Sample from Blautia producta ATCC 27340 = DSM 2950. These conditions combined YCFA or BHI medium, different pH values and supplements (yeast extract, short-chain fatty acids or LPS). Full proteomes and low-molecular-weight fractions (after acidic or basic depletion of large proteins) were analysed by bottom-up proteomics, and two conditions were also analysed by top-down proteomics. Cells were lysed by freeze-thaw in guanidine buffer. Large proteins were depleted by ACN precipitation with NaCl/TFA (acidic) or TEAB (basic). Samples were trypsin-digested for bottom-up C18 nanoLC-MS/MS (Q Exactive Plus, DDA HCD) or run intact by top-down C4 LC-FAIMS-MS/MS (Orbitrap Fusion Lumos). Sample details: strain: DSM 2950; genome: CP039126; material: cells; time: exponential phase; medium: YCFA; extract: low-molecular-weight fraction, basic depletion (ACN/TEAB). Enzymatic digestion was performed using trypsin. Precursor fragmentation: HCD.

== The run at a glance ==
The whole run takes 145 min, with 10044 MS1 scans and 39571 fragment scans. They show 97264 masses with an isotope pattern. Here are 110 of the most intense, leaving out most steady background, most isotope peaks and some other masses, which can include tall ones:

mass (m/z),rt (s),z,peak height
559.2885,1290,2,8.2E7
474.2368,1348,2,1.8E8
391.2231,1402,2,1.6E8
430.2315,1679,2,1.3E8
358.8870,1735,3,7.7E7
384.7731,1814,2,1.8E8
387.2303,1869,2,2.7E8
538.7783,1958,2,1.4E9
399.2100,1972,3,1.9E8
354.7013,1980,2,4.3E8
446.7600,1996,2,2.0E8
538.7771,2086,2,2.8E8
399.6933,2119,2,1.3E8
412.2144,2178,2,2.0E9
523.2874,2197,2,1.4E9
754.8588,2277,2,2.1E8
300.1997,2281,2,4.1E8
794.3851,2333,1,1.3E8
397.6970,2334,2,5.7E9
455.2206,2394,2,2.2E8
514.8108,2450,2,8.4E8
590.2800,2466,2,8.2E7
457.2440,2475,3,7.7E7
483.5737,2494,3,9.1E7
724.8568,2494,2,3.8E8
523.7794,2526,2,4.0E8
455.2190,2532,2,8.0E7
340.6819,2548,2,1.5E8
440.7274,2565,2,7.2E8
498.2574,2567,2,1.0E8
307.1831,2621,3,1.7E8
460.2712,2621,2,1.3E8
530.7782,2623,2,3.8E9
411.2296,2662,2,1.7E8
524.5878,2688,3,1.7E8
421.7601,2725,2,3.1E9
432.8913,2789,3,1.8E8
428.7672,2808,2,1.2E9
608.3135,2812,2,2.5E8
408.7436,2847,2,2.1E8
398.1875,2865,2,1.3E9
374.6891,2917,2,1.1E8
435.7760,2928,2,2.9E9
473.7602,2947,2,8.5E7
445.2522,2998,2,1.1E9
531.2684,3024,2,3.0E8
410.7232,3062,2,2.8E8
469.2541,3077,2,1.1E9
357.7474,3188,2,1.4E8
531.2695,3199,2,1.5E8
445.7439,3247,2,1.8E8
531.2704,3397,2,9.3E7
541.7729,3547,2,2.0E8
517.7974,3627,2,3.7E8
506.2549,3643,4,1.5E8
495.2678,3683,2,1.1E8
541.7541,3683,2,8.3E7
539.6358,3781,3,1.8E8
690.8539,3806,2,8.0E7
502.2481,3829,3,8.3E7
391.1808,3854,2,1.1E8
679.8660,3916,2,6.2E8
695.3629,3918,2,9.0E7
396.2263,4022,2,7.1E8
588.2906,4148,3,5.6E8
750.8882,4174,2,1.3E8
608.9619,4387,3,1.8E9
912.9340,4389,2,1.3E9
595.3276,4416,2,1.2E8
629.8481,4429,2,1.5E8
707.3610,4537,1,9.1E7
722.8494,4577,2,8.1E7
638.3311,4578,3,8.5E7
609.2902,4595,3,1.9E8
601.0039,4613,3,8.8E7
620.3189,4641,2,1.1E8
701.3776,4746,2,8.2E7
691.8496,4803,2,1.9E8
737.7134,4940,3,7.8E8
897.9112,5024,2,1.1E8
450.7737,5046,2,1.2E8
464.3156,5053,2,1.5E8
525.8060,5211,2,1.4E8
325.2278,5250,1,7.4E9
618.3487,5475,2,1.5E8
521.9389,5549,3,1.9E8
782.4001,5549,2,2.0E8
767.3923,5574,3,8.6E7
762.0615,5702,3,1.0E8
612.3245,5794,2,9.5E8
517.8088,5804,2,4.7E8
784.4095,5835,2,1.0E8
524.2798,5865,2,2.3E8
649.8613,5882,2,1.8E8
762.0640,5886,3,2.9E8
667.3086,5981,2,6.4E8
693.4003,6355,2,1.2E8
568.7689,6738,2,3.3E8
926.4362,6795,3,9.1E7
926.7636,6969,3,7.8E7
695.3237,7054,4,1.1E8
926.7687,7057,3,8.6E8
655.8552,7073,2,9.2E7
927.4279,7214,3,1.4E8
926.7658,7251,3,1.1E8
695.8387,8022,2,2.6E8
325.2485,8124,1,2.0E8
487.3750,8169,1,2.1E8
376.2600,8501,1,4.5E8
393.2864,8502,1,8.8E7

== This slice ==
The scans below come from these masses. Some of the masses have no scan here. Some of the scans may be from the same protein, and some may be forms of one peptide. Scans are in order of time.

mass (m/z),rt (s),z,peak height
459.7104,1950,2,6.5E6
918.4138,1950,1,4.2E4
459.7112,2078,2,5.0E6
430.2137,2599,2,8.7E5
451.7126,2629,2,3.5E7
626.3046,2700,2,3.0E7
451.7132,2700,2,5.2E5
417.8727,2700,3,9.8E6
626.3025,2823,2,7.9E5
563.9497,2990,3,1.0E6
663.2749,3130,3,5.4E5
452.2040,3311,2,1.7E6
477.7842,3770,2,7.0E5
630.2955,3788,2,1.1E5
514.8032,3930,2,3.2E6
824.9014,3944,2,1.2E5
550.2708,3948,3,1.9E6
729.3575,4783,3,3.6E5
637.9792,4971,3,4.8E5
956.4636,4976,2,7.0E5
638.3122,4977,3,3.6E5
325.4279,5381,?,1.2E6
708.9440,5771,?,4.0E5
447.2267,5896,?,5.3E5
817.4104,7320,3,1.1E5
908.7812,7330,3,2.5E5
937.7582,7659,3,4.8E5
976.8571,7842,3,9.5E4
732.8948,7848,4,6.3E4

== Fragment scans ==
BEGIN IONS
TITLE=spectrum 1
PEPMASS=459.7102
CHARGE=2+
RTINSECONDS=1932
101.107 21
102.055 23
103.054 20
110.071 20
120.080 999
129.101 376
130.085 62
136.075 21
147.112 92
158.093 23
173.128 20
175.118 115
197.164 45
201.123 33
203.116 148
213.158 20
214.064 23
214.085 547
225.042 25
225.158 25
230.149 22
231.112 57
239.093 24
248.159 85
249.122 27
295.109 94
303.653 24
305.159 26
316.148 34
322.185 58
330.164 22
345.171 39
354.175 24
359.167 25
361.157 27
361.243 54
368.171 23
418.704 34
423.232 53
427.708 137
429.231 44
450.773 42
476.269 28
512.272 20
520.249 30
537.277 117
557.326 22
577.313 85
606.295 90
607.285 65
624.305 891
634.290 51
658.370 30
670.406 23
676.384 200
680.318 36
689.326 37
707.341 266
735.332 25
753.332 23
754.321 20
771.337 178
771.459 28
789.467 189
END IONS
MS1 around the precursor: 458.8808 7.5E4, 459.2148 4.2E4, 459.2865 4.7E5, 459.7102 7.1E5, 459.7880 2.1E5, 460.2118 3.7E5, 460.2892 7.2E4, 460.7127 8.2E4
Peak annotations: y1+ = 175.118, y2+ = 322.185, y3+ = 423.232, y4+ = 537.277, y5+ = 624.305, y6+ = 771.337, b2+ = 295.109, y1-NH3+ = 158.093, y2-NH3+ = 305.159, y4-NH3+ = 520.249, y5-H2O+ = 606.295, y5-NH3+ = 607.285, y5-H2O++ = 303.653, y6-CH4SO+ = 707.341, y6-H2O+ = 753.332, b2-CH4SO+ = 231.112, p-CH4SO++ = 427.708, int(TF) = 249.122, immonium F = 120.080
Suggested sequence: FM(ox)SNTFR
Posterior probability: 0.99
Runners-up: nothing close

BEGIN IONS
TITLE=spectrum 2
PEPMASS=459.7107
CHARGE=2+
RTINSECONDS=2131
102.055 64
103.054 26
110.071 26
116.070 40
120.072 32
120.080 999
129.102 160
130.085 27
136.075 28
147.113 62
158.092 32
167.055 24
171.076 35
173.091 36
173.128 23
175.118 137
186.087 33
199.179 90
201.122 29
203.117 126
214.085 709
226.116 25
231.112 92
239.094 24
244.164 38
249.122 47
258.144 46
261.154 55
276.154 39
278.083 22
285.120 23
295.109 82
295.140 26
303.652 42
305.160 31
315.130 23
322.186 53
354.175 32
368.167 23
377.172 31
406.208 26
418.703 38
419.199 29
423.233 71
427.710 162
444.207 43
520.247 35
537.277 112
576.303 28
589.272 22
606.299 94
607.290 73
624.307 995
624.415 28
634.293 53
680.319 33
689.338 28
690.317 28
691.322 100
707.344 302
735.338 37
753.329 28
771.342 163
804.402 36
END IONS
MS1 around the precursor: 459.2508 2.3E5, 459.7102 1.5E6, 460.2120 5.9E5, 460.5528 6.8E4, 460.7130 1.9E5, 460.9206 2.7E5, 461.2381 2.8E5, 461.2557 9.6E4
The same precursor as scan 1, but 3 min later. Shared peaks include scan 1's b2+, y1+, y2+, y3+, y4+, y5+ and y6+.
Peak annotations: y1+ = 175.118, y2+ = 322.186, y3+ = 423.233, y4+ = 537.277, y5+ = 624.307, y6+ = 771.342, b2+ = 295.109, y1-NH3+ = 158.092, y2-NH3+ = 305.160, y3-NH3+ = 406.208, y4-NH3+ = 520.247, y5-H2O+ = 606.299, y5-H2O++ = 303.652, y6-CH4SO+ = 707.344, y6-H2O+ = 753.329, y6-H2O++ = 377.172, b2-CH4SO+ = 231.112, p-CH4SO++ = 427.710, int(TF) = 249.122, immonium F = 120.080
Suggested sequence: FM(ox)SNTFR
Posterior probability: 0.99
Runners-up: nothing close

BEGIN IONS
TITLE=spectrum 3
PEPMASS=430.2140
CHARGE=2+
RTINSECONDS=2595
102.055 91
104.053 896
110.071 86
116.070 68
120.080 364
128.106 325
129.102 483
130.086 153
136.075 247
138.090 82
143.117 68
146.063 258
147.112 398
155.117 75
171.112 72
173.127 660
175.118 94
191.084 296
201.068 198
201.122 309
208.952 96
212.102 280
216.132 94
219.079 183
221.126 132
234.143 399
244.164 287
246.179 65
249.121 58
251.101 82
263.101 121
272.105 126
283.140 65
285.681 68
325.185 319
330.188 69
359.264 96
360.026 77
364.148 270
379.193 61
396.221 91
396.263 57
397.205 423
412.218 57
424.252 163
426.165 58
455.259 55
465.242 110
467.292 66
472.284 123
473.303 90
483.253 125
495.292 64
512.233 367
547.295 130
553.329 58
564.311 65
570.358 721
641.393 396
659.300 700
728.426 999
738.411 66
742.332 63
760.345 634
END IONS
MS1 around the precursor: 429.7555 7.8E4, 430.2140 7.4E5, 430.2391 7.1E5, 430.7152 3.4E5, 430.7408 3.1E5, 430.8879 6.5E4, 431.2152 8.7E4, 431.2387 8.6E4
Peak annotations: y1+ = 147.112, y2+ = 234.143, y3+ = 397.205, y4+ = 512.233, y5+ = 659.300, y6+ = 760.345, b2+ = 201.122, y1-H2O+ = 129.102, y1-NH3+ = 130.086, y2-H2O+ = 216.132, y3-H2O+ = 379.193, y6-H2O+ = 742.332, a2+ = 173.127, int(TFD) = 364.148, int(FDY) = 426.165, immonium F = 120.080, immonium Y = 136.075
Suggested sequence: VTFDYSK
Posterior probability: 0.99
Runners-up: nothing close

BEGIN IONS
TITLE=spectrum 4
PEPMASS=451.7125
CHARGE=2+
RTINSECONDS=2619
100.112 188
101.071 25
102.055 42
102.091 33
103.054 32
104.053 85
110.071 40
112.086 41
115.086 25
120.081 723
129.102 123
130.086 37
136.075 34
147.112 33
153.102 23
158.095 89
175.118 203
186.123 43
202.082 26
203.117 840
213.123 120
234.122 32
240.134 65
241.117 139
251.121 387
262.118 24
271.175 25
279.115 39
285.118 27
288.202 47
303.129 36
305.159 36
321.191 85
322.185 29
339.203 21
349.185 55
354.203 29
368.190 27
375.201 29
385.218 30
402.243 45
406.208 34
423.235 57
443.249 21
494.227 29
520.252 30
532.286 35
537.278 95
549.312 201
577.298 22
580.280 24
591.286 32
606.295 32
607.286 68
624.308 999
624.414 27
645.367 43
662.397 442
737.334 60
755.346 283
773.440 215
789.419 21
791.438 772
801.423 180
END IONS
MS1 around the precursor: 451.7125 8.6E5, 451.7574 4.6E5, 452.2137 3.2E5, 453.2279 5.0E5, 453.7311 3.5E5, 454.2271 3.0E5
Relative to scan 1, this peptide measures about 16.00 Da lighter. Recurring here: scan 1's y1+, y2+, y3+, y4+ and y5+. Moved by the same mass: that scan's b2+ to 279.115, y6+ to 755.346.
Peak annotations: y1+ = 175.118, y2+ = 322.185, y3+ = 423.235, y4+ = 537.278, y5+ = 624.308, y6+ = 755.346, b2+ = 279.115, y1-NH3+ = 158.095, y2-NH3+ = 305.159, y3-NH3+ = 406.208, y4-NH3+ = 520.252, y5-H2O+ = 606.295, y5-NH3+ = 607.286, y6-H2O+ = 737.334, a2+ = 251.121, int(SN) = 202.082, int(SNT-H2O) = 285.118, int(SNT) = 303.129, immonium M = 104.053, immonium R-NH3 = 112.086, immonium F = 120.081
Suggested sequence: FMSNTFR
Posterior probability: 0.99
Runners-up: nothing close

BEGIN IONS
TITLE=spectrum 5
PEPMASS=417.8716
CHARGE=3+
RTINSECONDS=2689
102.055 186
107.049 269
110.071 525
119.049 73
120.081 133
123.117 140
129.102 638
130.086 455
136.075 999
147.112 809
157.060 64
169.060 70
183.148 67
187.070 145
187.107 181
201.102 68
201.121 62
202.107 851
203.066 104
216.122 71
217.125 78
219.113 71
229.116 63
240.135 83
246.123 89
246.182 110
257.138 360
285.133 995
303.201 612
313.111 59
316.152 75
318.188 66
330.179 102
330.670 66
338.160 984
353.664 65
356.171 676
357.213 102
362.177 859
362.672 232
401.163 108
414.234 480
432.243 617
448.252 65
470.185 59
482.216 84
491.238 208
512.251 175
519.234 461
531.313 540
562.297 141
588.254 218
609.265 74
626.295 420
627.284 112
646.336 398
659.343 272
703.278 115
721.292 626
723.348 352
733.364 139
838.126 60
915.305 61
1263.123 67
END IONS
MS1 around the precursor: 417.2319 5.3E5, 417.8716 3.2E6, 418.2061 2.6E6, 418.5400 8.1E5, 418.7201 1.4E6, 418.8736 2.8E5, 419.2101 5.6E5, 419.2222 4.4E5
Peak annotations: y1+ = 147.112, y2+ = 246.182, y3+ = 303.201, y4+ = 432.243, y5+ = 531.313, y6+ = 646.336, y7+ = 733.364, b2+ = 285.133, b3+ = 356.171, b4+ = 519.234, b6+ = 721.292, y1-H2O+ = 129.102, y1-NH3+ = 130.086, y4-H2O+ = 414.234, b3-H2O+ = 338.160, b5-H2O+ = 588.254, b6-H2O+ = 703.278, a2+ = 257.138, a4+ = 491.238, int(EG-H2O) = 169.060, int(EG) = 187.070, int(VE-CO) = 201.121, int(SD) = 203.066, int(FA) = 219.113, int(VE) = 229.116, int(DVEG) = 401.163, immonium E = 102.055, immonium H = 110.071, immonium F = 120.081, immonium Y = 136.075
Suggested sequence: HFAYSDVEGVK
Posterior probability: 0.99
Runners-up: nothing close

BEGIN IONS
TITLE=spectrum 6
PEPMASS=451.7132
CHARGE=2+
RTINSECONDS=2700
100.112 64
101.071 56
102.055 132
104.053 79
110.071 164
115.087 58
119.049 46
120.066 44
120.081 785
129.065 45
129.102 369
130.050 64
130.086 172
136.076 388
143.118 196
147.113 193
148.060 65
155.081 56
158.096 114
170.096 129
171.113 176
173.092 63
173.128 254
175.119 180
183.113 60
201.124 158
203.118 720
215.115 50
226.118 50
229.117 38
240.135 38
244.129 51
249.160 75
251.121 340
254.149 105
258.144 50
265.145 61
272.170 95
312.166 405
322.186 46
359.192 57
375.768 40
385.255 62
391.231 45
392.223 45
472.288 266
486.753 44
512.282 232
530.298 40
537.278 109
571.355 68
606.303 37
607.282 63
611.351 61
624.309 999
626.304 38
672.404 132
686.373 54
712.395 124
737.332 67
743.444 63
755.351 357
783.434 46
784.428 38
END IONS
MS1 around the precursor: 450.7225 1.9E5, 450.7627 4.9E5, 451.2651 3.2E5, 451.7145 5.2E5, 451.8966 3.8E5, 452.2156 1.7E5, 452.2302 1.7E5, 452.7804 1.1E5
Same precursor as scan 4. Recurring here: that scan's y1+, y2+, y4+, y5+ and y6+.
Peak annotations: y1+ = 175.119, y2+ = 322.186, y4+ = 537.278, y5+ = 624.309, y6+ = 755.351, y5-H2O+ = 606.303, y5-NH3+ = 607.282, y6-H2O+ = 737.332, a2+ = 251.121, immonium M = 104.053, immonium F = 120.081
Suggested sequence: FMSNTFR
Posterior probability: 0.99
Runners-up: nothing close

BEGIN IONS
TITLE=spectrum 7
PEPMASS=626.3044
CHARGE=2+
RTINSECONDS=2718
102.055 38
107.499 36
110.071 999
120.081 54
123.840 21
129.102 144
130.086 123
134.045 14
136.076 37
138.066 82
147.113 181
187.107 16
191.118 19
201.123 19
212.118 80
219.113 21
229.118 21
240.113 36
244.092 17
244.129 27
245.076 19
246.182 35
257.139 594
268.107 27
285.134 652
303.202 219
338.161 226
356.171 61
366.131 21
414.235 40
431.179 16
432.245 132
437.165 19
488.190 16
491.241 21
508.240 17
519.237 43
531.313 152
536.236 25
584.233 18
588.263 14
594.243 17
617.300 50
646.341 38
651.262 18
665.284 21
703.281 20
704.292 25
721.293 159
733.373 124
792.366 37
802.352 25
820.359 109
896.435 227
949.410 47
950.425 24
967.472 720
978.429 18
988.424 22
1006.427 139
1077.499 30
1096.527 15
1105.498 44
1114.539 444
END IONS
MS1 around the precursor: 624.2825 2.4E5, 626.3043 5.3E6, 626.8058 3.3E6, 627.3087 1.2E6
The same neutral mass as scan 5, in a different charge state and at about the same time. Recurring here: that scan's b6+, y1+, y2+, y3+, y4+, y5+, y6+ and y7+.
Peak annotations: y1+ = 147.113, y2+ = 246.182, y3+ = 303.202, y4+ = 432.245, y5+ = 531.313, y6+ = 646.341, y7+ = 733.373, y8+ = 896.435, y9+ = 967.472, y10+ = 1114.539, b2+ = 285.134, b3+ = 356.171, b4+ = 519.237, b6+ = 721.293, b7+ = 820.359, b8+ = 949.410, b9+ = 1006.427, b10+ = 1105.498, y1-H2O+ = 129.102, y1-NH3+ = 130.086, y4-H2O+ = 414.235, y10-H2O+ = 1096.527, b3-H2O+ = 338.161, b6-H2O+ = 703.281, b7-H2O+ = 802.352, b9-H2O+ = 988.424, a2+ = 257.139, a4+ = 491.241, a7+ = 792.366, a9+ = 978.429, a10+ = 1077.499, p-H2O++ = 617.300, int(FA-CO) = 191.118, int(VE-CO) = 201.123, int(FA) = 219.113, int(VE) = 229.118, int(YSD) = 366.131, int(SDVE) = 431.179, int(AYSD) = 437.165, immonium E = 102.055, immonium H = 110.071, immonium F = 120.081, immonium Y = 136.076
Suggested sequence: HFAYSDVEGVK
Posterior probability: 0.99
Runners-up: nothing close

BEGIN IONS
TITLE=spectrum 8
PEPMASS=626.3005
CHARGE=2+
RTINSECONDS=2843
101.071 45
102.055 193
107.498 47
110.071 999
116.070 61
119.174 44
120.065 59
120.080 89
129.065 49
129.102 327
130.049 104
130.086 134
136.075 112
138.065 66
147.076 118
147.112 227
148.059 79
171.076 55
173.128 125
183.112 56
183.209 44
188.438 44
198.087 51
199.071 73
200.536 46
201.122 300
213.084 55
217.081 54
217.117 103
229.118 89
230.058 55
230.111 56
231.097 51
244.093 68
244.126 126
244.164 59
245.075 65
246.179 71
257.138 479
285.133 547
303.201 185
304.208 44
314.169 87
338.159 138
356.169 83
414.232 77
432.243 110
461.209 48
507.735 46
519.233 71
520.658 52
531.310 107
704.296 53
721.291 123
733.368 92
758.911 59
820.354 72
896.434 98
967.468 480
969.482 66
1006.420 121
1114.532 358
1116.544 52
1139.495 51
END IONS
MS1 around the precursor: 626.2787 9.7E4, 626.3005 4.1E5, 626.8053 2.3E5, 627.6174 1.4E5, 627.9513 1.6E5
The same neutral mass as scan 5, at another charge, but 3 min later. Shared peaks include scan 5's b4+, b6+, y1+, y2+, y3+, y4+, y5+ and y7+.
Peak annotations: y1+ = 147.112, y2+ = 246.179, y3+ = 303.201, y4+ = 432.243, y5+ = 531.310, y7+ = 733.368, y8+ = 896.434, y9+ = 967.468, y10+ = 1114.532, b2+ = 285.133, b3+ = 356.169, b4+ = 519.233, b6+ = 721.291, b7+ = 820.354, b9+ = 1006.420, y1-H2O+ = 129.102, y1-NH3+ = 130.086, y4-H2O+ = 414.232, b3-H2O+ = 338.159, a2+ = 257.138, int(VE-CO) = 201.122, int(VE) = 229.118, immonium E = 102.055, immonium H = 110.071, immonium F = 120.080, immonium Y = 136.075
Suggested sequence: HFAYSDVEGVK
Posterior probability: 0.90
Runners-up: nothing close

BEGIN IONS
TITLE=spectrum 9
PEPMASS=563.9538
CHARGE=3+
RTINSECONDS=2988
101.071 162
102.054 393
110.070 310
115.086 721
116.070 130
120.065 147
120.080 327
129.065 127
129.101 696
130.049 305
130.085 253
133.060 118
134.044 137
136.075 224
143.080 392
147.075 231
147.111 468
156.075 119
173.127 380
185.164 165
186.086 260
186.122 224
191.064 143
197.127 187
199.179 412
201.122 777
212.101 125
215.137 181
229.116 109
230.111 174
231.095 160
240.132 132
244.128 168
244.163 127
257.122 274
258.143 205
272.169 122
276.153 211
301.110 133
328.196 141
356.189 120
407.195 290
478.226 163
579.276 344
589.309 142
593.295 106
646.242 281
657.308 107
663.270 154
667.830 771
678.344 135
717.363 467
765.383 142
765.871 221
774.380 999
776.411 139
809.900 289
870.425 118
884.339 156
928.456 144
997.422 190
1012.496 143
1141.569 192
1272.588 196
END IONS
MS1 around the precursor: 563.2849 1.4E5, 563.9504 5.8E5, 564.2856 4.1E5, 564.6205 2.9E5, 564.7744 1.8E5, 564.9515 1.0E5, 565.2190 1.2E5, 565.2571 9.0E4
Peak annotations: y1+ = 147.111, y2+ = 276.153, y3+ = 407.195, y4+ = 478.226, y5+ = 579.276, y6+ = 678.344, y11++ = 667.830, y12++ = 717.363, y13++ = 774.380, y14++ = 809.900, b2+ = 143.080, b3+ = 257.122, b4+ = 356.189, b9+ = 1012.496, y1-H2O+ = 129.101, y1-NH3+ = 130.085, y2-H2O+ = 258.143, y13-H2O++ = 765.383, y13-NH3++ = 765.871, a2+ = 115.086, a4+ = 328.196, int(VT-CO) = 173.127, int(AN) = 186.086, int(VT) = 201.122, int(EV) = 229.116, immonium E = 102.054
Suggested sequence: AANVIREEEVTAMEK
Posterior probability: 0.99
Runners-up: nothing close

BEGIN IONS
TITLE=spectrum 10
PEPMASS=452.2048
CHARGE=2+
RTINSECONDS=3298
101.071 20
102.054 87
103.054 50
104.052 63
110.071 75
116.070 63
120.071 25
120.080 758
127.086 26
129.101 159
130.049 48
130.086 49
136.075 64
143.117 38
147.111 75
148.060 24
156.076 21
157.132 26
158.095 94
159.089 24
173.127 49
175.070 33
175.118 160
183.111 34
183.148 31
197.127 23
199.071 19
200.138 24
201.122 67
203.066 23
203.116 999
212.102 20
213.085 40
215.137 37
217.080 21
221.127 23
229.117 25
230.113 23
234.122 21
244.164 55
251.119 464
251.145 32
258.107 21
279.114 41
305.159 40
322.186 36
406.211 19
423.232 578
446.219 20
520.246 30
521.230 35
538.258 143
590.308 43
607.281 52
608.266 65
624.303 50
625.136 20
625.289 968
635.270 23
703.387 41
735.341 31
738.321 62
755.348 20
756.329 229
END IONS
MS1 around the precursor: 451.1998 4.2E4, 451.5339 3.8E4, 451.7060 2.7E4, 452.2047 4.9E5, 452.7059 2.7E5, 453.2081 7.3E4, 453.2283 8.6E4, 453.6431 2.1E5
Relative to scan 6, this peptide measures about 0.98 Da heavier. Shared peaks include that scan's y1+ and y2+. Moved by the same mass: that scan's y4+ to 538.258, y5+ to 625.289, y6+ to 756.329.
Peak annotations: y1+ = 175.118, y2+ = 322.186, y3+ = 423.232, y4+ = 538.258, y5+ = 625.289, y6+ = 756.329, b2+ = 279.114, y2-NH3+ = 305.159, y4-H2O+ = 520.246, y4-NH3+ = 521.230, y5-H2O+ = 607.281, y5-NH3+ = 608.266, y6-H2O+ = 738.321, a2+ = 251.119, int(SN(deam)-CO) = 175.070, int(N(deam)T-H2O) = 199.071, int(SN(deam)) = 203.066, int(N(deam)T) = 217.080, immonium M = 104.052, immonium F = 120.080
Suggested sequence: FMSN(deam)TFR
Posterior probability: 0.99
Runners-up: nothing close

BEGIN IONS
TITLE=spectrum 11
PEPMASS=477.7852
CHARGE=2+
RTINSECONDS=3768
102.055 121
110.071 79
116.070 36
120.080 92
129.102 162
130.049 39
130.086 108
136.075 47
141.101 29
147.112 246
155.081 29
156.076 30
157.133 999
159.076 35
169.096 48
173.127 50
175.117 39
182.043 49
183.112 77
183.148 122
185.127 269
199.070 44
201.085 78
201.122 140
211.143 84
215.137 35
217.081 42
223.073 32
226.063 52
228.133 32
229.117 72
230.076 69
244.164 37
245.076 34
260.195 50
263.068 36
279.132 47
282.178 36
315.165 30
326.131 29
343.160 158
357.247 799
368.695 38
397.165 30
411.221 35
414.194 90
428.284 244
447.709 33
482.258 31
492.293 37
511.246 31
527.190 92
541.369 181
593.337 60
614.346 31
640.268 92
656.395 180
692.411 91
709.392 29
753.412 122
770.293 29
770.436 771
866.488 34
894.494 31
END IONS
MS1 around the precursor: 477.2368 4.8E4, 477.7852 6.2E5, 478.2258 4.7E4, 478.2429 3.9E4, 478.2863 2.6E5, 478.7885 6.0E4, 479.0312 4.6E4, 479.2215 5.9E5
Peak annotations: y1+ = 147.112, y2+ = 260.195, y3+ = 357.247, y4+ = 428.284, y5+ = 541.369, y6+ = 656.395, y7+ = 770.436, b2+ = 185.127, b4+ = 414.194, y1-H2O+ = 129.102, y1-NH3+ = 130.086, y7-NH3+ = 753.412, y8-NH3+ = 866.488, b4-NH3+ = 397.165, a2+ = 157.133, int(AP-CO) = 141.101, int(AP) = 169.096, int(PI-CO) = 183.148, int(DL-CO) = 201.122, int(PI) = 211.143, int(LN) = 228.133, int(DL) = 229.117, int(ND) = 230.076, int(LAP) = 282.178, int(LND) = 343.160
Suggested sequence: ALNDLAPIK
Posterior probability: 0.99
Runners-up: nothing close

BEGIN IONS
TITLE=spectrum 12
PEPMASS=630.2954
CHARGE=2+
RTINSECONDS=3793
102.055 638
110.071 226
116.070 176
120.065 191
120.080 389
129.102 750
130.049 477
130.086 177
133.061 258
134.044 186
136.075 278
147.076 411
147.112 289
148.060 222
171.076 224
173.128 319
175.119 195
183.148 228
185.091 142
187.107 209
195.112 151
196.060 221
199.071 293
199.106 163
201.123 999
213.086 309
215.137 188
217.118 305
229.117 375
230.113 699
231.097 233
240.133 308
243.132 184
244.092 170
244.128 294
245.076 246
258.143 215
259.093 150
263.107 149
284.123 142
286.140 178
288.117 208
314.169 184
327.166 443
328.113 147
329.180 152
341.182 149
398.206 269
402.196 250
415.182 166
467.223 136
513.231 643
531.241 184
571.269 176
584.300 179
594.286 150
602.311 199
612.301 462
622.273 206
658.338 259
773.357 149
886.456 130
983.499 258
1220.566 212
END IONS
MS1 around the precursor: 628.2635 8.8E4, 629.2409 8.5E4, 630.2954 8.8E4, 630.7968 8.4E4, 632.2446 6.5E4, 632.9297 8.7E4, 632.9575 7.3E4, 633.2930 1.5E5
Peak annotations: y1+ = 147.112, y6+ = 658.338, y7+ = 773.357, y8+ = 886.456, y9+ = 983.499, y1-H2O+ = 129.102, y1-NH3+ = 130.086, y2-H2O+ = 244.128, b2-CH4SO+ = 213.086, a1+ = 102.055
Suggested sequence: EM(ox)PLDPDALDK
Posterior probability: 0.85
Runners-up: something else (0.15)

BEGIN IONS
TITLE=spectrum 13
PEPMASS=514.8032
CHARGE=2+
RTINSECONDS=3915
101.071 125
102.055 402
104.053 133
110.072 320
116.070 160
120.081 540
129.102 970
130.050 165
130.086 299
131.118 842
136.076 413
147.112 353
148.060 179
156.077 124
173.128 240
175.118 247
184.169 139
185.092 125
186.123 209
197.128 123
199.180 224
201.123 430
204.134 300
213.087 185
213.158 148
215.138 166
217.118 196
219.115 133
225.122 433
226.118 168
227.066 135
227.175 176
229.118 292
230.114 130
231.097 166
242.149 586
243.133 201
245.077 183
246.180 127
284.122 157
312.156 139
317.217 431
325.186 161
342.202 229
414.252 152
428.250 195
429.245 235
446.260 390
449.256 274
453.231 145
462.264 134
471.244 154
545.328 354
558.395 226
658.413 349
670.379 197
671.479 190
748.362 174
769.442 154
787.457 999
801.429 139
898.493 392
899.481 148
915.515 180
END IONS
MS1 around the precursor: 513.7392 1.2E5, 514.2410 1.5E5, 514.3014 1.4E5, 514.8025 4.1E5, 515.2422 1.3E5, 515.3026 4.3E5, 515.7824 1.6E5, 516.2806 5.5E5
Peak annotations: y1+ = 147.112, y2+ = 204.134, y3+ = 317.217, y4+ = 446.260, y5+ = 545.328, y6+ = 658.413, y7+ = 787.457, y8+ = 915.515, b2+ = 242.149, y1-H2O+ = 129.102, y1-NH3+ = 130.086, y2-H2O+ = 186.123, y4-H2O+ = 428.250, y7-H2O+ = 769.442, y8-NH3+ = 898.493, y8-H2O++ = 449.256, b2-NH3+ = 225.122, int(ELV) = 342.202, int(ELVE) = 471.244, immonium Q = 101.071, immonium E = 102.055
Suggested sequence: LQELVELGK
Posterior probability: 0.99
Runners-up: nothing close

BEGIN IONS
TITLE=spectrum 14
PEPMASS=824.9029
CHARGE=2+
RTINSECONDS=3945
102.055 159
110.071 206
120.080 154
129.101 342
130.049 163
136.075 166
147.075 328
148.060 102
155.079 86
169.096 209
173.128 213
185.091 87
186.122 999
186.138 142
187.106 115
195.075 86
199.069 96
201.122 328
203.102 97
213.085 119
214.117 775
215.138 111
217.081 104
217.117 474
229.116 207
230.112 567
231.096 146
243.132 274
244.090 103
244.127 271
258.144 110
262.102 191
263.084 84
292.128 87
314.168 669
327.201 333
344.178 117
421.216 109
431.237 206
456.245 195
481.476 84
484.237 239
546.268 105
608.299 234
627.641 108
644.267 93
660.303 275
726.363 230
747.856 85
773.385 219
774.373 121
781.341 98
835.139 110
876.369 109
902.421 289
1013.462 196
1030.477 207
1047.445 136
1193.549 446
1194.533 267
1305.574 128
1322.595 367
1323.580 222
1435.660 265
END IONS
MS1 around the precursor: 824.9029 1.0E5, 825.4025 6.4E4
Peak annotations: y3+ = 431.237, y4+ = 546.268, y5+ = 660.303, y6+ = 773.385, y7+ = 902.421, y8+ = 1030.477, y9+ = 1193.549, y10+ = 1322.595, y11+ = 1435.660, b2+ = 214.117, b3+ = 327.201, b4+ = 456.245, y1-H2O+ = 129.101, y8-NH3+ = 1013.462, y10-NH3+ = 1305.574, a2+ = 186.122, immonium E = 102.055, immonium H = 110.071, immonium F = 120.080, immonium Y = 136.075
Suggested sequence: NVLEYQEINDHFK
Posterior probability: 0.99
Runners-up: nothing close

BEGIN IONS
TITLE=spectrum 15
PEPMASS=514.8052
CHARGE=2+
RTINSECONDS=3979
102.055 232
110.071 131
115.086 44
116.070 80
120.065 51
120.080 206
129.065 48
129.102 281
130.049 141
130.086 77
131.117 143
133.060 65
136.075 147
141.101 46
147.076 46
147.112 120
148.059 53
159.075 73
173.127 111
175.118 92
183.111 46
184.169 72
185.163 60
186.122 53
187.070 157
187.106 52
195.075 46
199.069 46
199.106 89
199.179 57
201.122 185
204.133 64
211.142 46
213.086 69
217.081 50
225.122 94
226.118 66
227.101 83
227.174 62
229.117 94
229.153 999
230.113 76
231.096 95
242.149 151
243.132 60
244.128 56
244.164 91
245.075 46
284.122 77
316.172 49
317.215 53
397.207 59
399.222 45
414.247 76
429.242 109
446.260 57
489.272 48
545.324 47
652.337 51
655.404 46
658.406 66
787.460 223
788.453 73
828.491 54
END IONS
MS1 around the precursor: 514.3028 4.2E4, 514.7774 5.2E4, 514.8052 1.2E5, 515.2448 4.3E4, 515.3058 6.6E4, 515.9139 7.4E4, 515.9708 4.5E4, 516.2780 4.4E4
The same precursor as scan 13. The peaks in common include that scan's b2+, y1+, y2+, y3+, y4+, y5+, y6+ and y7+.
Peak annotations: y1+ = 147.112, y2+ = 204.133, y3+ = 317.215, y4+ = 446.260, y5+ = 545.324, y6+ = 658.406, y7+ = 787.460, b2+ = 242.149, y1-H2O+ = 129.102, y1-NH3+ = 130.086, y2-H2O+ = 186.122, y2-NH3+ = 187.106, b2-NH3+ = 225.122, immonium E = 102.055
Suggested sequence: LQELVELGK
Posterior probability: 0.99
Runners-up: nothing close

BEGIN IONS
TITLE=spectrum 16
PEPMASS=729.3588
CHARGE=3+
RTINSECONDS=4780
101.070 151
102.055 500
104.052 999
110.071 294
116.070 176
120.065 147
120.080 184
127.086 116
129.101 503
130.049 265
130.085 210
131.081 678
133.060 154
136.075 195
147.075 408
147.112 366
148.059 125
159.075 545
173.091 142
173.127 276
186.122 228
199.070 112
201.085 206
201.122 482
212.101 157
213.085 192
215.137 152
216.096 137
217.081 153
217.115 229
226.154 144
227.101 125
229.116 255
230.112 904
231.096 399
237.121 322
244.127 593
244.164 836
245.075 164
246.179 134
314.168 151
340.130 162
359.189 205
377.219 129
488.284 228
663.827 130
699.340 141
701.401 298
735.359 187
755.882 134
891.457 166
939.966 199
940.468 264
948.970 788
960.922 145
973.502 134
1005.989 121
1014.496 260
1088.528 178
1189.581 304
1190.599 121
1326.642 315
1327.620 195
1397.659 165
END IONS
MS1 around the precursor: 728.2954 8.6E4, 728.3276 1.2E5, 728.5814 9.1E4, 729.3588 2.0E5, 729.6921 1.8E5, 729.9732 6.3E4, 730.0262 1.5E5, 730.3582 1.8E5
Peak annotations: y1+ = 147.112, y2+ = 246.179, y3+ = 377.219, y6+ = 701.401, y9+ = 973.502, y10+ = 1088.528, y11+ = 1189.581, y12+ = 1326.642, y12++ = 663.827, y13++ = 699.340, y14++ = 755.882, y17++ = 891.457, y18++ = 948.970, y19++ = 1014.496, b2+ = 159.075, y1-H2O+ = 129.101, y1-NH3+ = 130.085, y18-H2O++ = 939.966, a2+ = 131.081, immonium M = 104.052, immonium H = 110.071, y18-H2O++ isotope = 940.468
Suggested sequence: SAMN(deam)GTILAHTDGNTPNLMVK
Posterior probability: 0.90
Runners-up: nothing close

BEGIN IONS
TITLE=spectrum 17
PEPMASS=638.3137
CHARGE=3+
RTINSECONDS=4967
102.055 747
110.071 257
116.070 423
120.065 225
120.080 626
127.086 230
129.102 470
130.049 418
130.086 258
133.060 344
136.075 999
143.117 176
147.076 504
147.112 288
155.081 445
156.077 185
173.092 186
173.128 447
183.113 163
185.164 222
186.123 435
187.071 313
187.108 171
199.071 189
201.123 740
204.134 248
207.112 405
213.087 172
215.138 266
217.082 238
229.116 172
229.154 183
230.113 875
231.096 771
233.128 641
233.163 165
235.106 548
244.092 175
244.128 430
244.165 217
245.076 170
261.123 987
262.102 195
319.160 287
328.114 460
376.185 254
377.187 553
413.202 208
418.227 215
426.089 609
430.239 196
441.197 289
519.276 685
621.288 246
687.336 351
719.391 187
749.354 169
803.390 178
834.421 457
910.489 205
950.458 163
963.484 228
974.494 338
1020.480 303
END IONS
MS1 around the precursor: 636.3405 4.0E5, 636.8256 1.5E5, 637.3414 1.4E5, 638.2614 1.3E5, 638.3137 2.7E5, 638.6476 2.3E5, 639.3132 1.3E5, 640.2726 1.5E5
Peak annotations: y1+ = 147.112, y2+ = 204.134, y3+ = 319.160, y4+ = 418.227, y5+ = 519.276, y7+ = 719.391, y8+ = 834.421, y10+ = 1020.480, b2+ = 235.106, b6+ = 621.288, y1-H2O+ = 129.102, y1-NH3+ = 130.086, y2-H2O+ = 186.123, y2-NH3+ = 187.108, b8-H2O+ = 803.390, a2+ = 207.112, int(TAG) = 230.113, immonium E = 102.055, immonium Y = 136.075
Suggested sequence: YALGDTVTAGEDSITVDGK with an M+1 precursor
Posterior probability: 0.99
Runners-up: nothing close

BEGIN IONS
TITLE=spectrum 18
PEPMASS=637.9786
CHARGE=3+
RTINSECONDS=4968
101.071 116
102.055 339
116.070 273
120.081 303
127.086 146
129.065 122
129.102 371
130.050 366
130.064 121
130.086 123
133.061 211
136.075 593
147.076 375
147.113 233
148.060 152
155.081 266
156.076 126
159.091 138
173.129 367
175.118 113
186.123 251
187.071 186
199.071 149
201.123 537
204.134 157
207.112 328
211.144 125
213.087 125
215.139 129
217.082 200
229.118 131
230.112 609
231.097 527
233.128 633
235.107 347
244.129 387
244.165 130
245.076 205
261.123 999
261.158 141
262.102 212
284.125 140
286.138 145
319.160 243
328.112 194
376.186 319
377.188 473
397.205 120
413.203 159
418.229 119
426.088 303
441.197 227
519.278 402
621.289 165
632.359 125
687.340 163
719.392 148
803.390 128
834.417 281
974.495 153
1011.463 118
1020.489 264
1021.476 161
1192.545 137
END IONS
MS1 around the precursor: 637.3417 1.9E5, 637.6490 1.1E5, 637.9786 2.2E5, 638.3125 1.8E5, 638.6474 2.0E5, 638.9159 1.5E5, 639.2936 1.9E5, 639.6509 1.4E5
Peak annotations: y1+ = 147.113, y2+ = 204.134, y3+ = 319.160, y4+ = 418.229, y5+ = 519.278, y6+ = 632.359, y7+ = 719.392, y8+ = 834.417, y10+ = 1020.489, b2+ = 235.107, b6+ = 621.289, y1-H2O+ = 129.102, y1-NH3+ = 130.086, y2-H2O+ = 186.123, b8-H2O+ = 803.390, a2+ = 207.112, int(TAG) = 230.112, int(LGD) = 286.138, immonium E = 102.055, immonium Y = 136.075
Suggested sequence: YALGDTVTAGEDSITVDGK
Posterior probability: 0.99
Runners-up: nothing close

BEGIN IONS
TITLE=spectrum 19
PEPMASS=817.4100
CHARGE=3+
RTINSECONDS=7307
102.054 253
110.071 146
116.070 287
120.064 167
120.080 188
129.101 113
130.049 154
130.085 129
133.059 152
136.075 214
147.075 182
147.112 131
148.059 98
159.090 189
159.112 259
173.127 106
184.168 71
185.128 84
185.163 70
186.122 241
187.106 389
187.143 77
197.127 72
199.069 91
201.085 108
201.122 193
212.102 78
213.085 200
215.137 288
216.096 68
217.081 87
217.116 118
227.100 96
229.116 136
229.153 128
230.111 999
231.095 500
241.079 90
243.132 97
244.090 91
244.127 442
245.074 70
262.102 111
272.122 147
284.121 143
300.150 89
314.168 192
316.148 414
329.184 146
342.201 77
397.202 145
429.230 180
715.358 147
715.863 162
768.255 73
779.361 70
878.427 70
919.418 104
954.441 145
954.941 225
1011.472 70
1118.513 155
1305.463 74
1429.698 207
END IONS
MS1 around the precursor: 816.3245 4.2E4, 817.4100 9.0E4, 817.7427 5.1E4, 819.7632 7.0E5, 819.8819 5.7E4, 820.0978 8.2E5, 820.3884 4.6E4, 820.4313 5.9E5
Peak annotations: y1+ = 147.112, y11++ = 715.358, y15++ = 954.441, b2+ = 187.106, b3+ = 316.148, b4+ = 429.230, y1-H2O+ = 129.101, y1-NH3+ = 130.085, a2+ = 159.112, int(LAD) = 300.150, int(VEI) = 342.201, immonium E = 102.054, immonium H = 110.071, immonium Y = 136.075, immonium W = 159.090, y11++ isotope = 715.863, y15++ isotope = 954.941
Suggested sequence: SVEILADYEPTLHYVAEWWK with an M+1 precursor
Posterior probability: 0.90
Runners-up: nothing close

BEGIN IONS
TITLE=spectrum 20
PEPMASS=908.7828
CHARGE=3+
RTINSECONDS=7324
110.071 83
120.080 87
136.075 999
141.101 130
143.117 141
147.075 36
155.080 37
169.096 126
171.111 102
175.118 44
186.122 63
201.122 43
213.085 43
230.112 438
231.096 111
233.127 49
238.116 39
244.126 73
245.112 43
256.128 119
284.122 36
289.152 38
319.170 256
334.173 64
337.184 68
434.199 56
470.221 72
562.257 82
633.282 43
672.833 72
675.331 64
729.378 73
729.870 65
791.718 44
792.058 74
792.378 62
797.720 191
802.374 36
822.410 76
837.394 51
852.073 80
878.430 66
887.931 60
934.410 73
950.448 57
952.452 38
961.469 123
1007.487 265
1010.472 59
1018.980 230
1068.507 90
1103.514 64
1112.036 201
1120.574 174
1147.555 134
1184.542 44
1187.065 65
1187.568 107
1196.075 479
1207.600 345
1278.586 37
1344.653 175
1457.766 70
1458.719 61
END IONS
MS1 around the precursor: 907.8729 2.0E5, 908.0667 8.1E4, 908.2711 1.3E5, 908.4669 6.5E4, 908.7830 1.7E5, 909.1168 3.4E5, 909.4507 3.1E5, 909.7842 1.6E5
Peak annotations: y1+ = 175.118, y3+ = 319.170, y4+ = 434.199, y5+ = 562.257, y6+ = 675.331, y7+ = 822.410, y9+ = 1007.487, y10+ = 1120.574, y11+ = 1207.600, y12+ = 1344.653, y12++ = 672.833, y13+ = 1457.766, y13++ = 729.378, y15++ = 837.394, y17++ = 961.469, y18++ = 1018.980, y19++ = 1068.507, y20++ = 1112.036, y21++ = 1147.555, y22++ = 1196.075, y22+++ = 797.720, y23+++ = 852.073, b2+ = 171.111, b3+ = 334.173, b9+ = 950.448, b17++ = 887.931, y17-H2O++ = 952.452, y18-NH3++ = 1010.472, y20-NH3++ = 1103.514, y22-H2O++ = 1187.065, y22-NH3++ = 1187.568, a2+ = 143.117, int(PA-CO) = 141.101, int(PA) = 169.096, int(SL) = 201.122, int(PAS-H2O) = 238.116, int(PAS) = 256.128, int(PASVD) = 470.221, immonium H = 110.071, immonium F = 120.080, immonium Y = 136.075
Suggested sequence: GIYPASVDFTTDLHSLGQFIQDGSR
Posterior probability: 0.99
Runners-up: nothing close

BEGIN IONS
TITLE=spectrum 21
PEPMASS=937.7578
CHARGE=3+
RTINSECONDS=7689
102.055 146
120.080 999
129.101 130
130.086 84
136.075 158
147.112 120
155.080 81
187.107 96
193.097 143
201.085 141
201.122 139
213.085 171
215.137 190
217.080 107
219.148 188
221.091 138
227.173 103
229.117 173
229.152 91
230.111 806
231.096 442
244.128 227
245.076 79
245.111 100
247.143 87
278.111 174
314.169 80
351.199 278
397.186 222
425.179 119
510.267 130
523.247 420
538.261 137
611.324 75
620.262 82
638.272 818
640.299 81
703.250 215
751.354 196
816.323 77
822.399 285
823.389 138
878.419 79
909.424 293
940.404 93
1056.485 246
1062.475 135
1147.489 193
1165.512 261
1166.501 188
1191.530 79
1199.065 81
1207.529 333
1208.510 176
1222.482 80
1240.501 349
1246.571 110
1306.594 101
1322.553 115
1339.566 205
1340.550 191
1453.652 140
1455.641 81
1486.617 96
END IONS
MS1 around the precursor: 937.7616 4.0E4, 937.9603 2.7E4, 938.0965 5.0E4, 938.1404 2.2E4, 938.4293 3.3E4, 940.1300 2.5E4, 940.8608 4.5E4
Peak annotations: none
Suggested sequence: unidentified

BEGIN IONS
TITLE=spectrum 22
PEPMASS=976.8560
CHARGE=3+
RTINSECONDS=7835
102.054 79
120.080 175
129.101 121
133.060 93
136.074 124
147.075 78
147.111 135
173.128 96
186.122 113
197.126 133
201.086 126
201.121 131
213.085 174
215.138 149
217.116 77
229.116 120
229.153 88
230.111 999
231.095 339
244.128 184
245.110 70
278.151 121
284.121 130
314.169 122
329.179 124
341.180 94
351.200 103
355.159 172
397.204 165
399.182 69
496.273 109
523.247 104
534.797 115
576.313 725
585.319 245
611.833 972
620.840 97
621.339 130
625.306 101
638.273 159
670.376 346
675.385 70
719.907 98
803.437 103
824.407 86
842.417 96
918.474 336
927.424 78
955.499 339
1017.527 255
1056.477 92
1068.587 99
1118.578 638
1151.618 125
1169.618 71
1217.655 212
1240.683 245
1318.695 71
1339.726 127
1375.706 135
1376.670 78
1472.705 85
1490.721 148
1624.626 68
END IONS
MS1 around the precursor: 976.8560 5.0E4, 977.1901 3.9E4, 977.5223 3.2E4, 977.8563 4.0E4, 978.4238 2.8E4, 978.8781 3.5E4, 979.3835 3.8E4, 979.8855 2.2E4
Peak annotations: y1+ = 147.111, y2+ = 278.151, y5+ = 576.313, y6+ = 675.385, y7+ = 803.437, y8+ = 918.474, y9+ = 1017.527, y10+ = 1118.578, y11+ = 1217.655, y12+ = 1318.695, y13+ = 1375.706, y14+ = 1490.721, b2+ = 197.126, b5+ = 496.273, b9+ = 842.417, b10+ = 955.499, b11+ = 1068.587, b12+ = 1169.618, b13+ = 1240.683, b14+ = 1339.726, y1-H2O+ = 129.101, y14-H2O+ = 1472.705, b9-H2O+ = 824.407, b12-H2O+ = 1151.618, int(VVD) = 314.169, int(PTPT) = 397.204
Suggested sequence: VPTPTGSTTILTAVVDGTVTVDQVNAIMK
Posterior probability: 0.98
Runners-up: nothing close

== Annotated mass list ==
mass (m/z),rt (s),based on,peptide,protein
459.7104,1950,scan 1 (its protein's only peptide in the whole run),FM(ox)SNTFR,DUF6472 domain-containing protein (A0ABX6J6I0) (rests on one peptide)
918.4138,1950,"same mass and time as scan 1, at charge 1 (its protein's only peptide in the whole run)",FM(ox)SNTFR,DUF6472 domain-containing protein (A0ABX6J6I0) (rests on one peptide)
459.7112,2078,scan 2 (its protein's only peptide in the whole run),FM(ox)SNTFR,DUF6472 domain-containing protein (A0ABX6J6I0) (rests on one peptide)
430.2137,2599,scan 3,VTFDYSK,pgi
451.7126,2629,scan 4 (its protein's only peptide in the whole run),FMSNTFR,DUF6472 domain-containing protein (A0ABX6J6I0) (rests on one peptide)
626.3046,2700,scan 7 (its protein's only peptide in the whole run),HFAYSDVEGVK,Toxin PIN (A0ABX6J5M8) (rests on one peptide)
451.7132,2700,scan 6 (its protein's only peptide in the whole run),FMSNTFR,DUF6472 domain-containing protein (A0ABX6J6I0) (rests on one peptide)
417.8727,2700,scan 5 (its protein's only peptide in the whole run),HFAYSDVEGVK,Toxin PIN (A0ABX6J5M8) (rests on one peptide)
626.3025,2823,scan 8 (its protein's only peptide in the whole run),HFAYSDVEGVK,Toxin PIN (A0ABX6J5M8) (rests on one peptide)
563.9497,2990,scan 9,AANVIREEEVTAMEK,pgi
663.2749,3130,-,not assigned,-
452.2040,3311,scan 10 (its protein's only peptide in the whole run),FMSN(deam)TFR,DUF6472 domain-containing protein (A0ABX6J6I0) (rests on one peptide)
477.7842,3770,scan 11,ALNDLAPIK,gap
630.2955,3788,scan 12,EM(ox)PLDPDALDK,rpoD
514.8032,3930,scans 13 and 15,LQELVELGK,rpoD
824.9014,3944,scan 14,NVLEYQEINDHFK,rpoD
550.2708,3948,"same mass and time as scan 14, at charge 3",NVLEYQEINDHFK,rpoD
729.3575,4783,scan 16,SAMN(deam)GTILAHTDGNTPNLMVK,pgi
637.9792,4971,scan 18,YALGDTVTAGEDSITVDGK,gap
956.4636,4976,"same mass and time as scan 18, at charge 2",YALGDTVTAGEDSITVDGK,gap
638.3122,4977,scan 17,YALGDTVTAGEDSITVDGK with an M+1 precursor,gap
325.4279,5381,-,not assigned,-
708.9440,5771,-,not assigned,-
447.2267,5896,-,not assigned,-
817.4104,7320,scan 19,SVEILADYEPTLHYVAEWWK with an M+1 precursor,pgi
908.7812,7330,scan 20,GIYPASVDFTTDLHSLGQFIQDGSR,pgi
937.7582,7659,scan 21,not assigned,-
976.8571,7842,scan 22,VPTPTGSTTILTAVVDGTVTVDQVNAIMK,gap
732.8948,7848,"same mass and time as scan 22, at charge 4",VPTPTGSTTILTAVVDGTVTVDQVNAIMK,gap

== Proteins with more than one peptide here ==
- Scans 3, 9, 16, 19 and 20: 5 peptides of Glucose-6-phosphate isomerase (pgi, A0A7G5MPN6). These scans cover residues 5-26, 267-286, 299-323 and 365-385 of its 449 residues.
- Scans 11, 17, 18 and 22: 3 peptides of Glyceraldehyde-3-phosphate dehydrogenase (gap, A0ABX6JJX8). These scans cover residues 54-72, 164-172 and 237-265 of its 339 residues.
- Scans 12, 13, 14 and 15: 3 peptides of RNA polymerase sigma factor SigA (rpoD, A0ABX6J1Y9). These scans cover residues 12-20 and 24-47 of its 374 residues.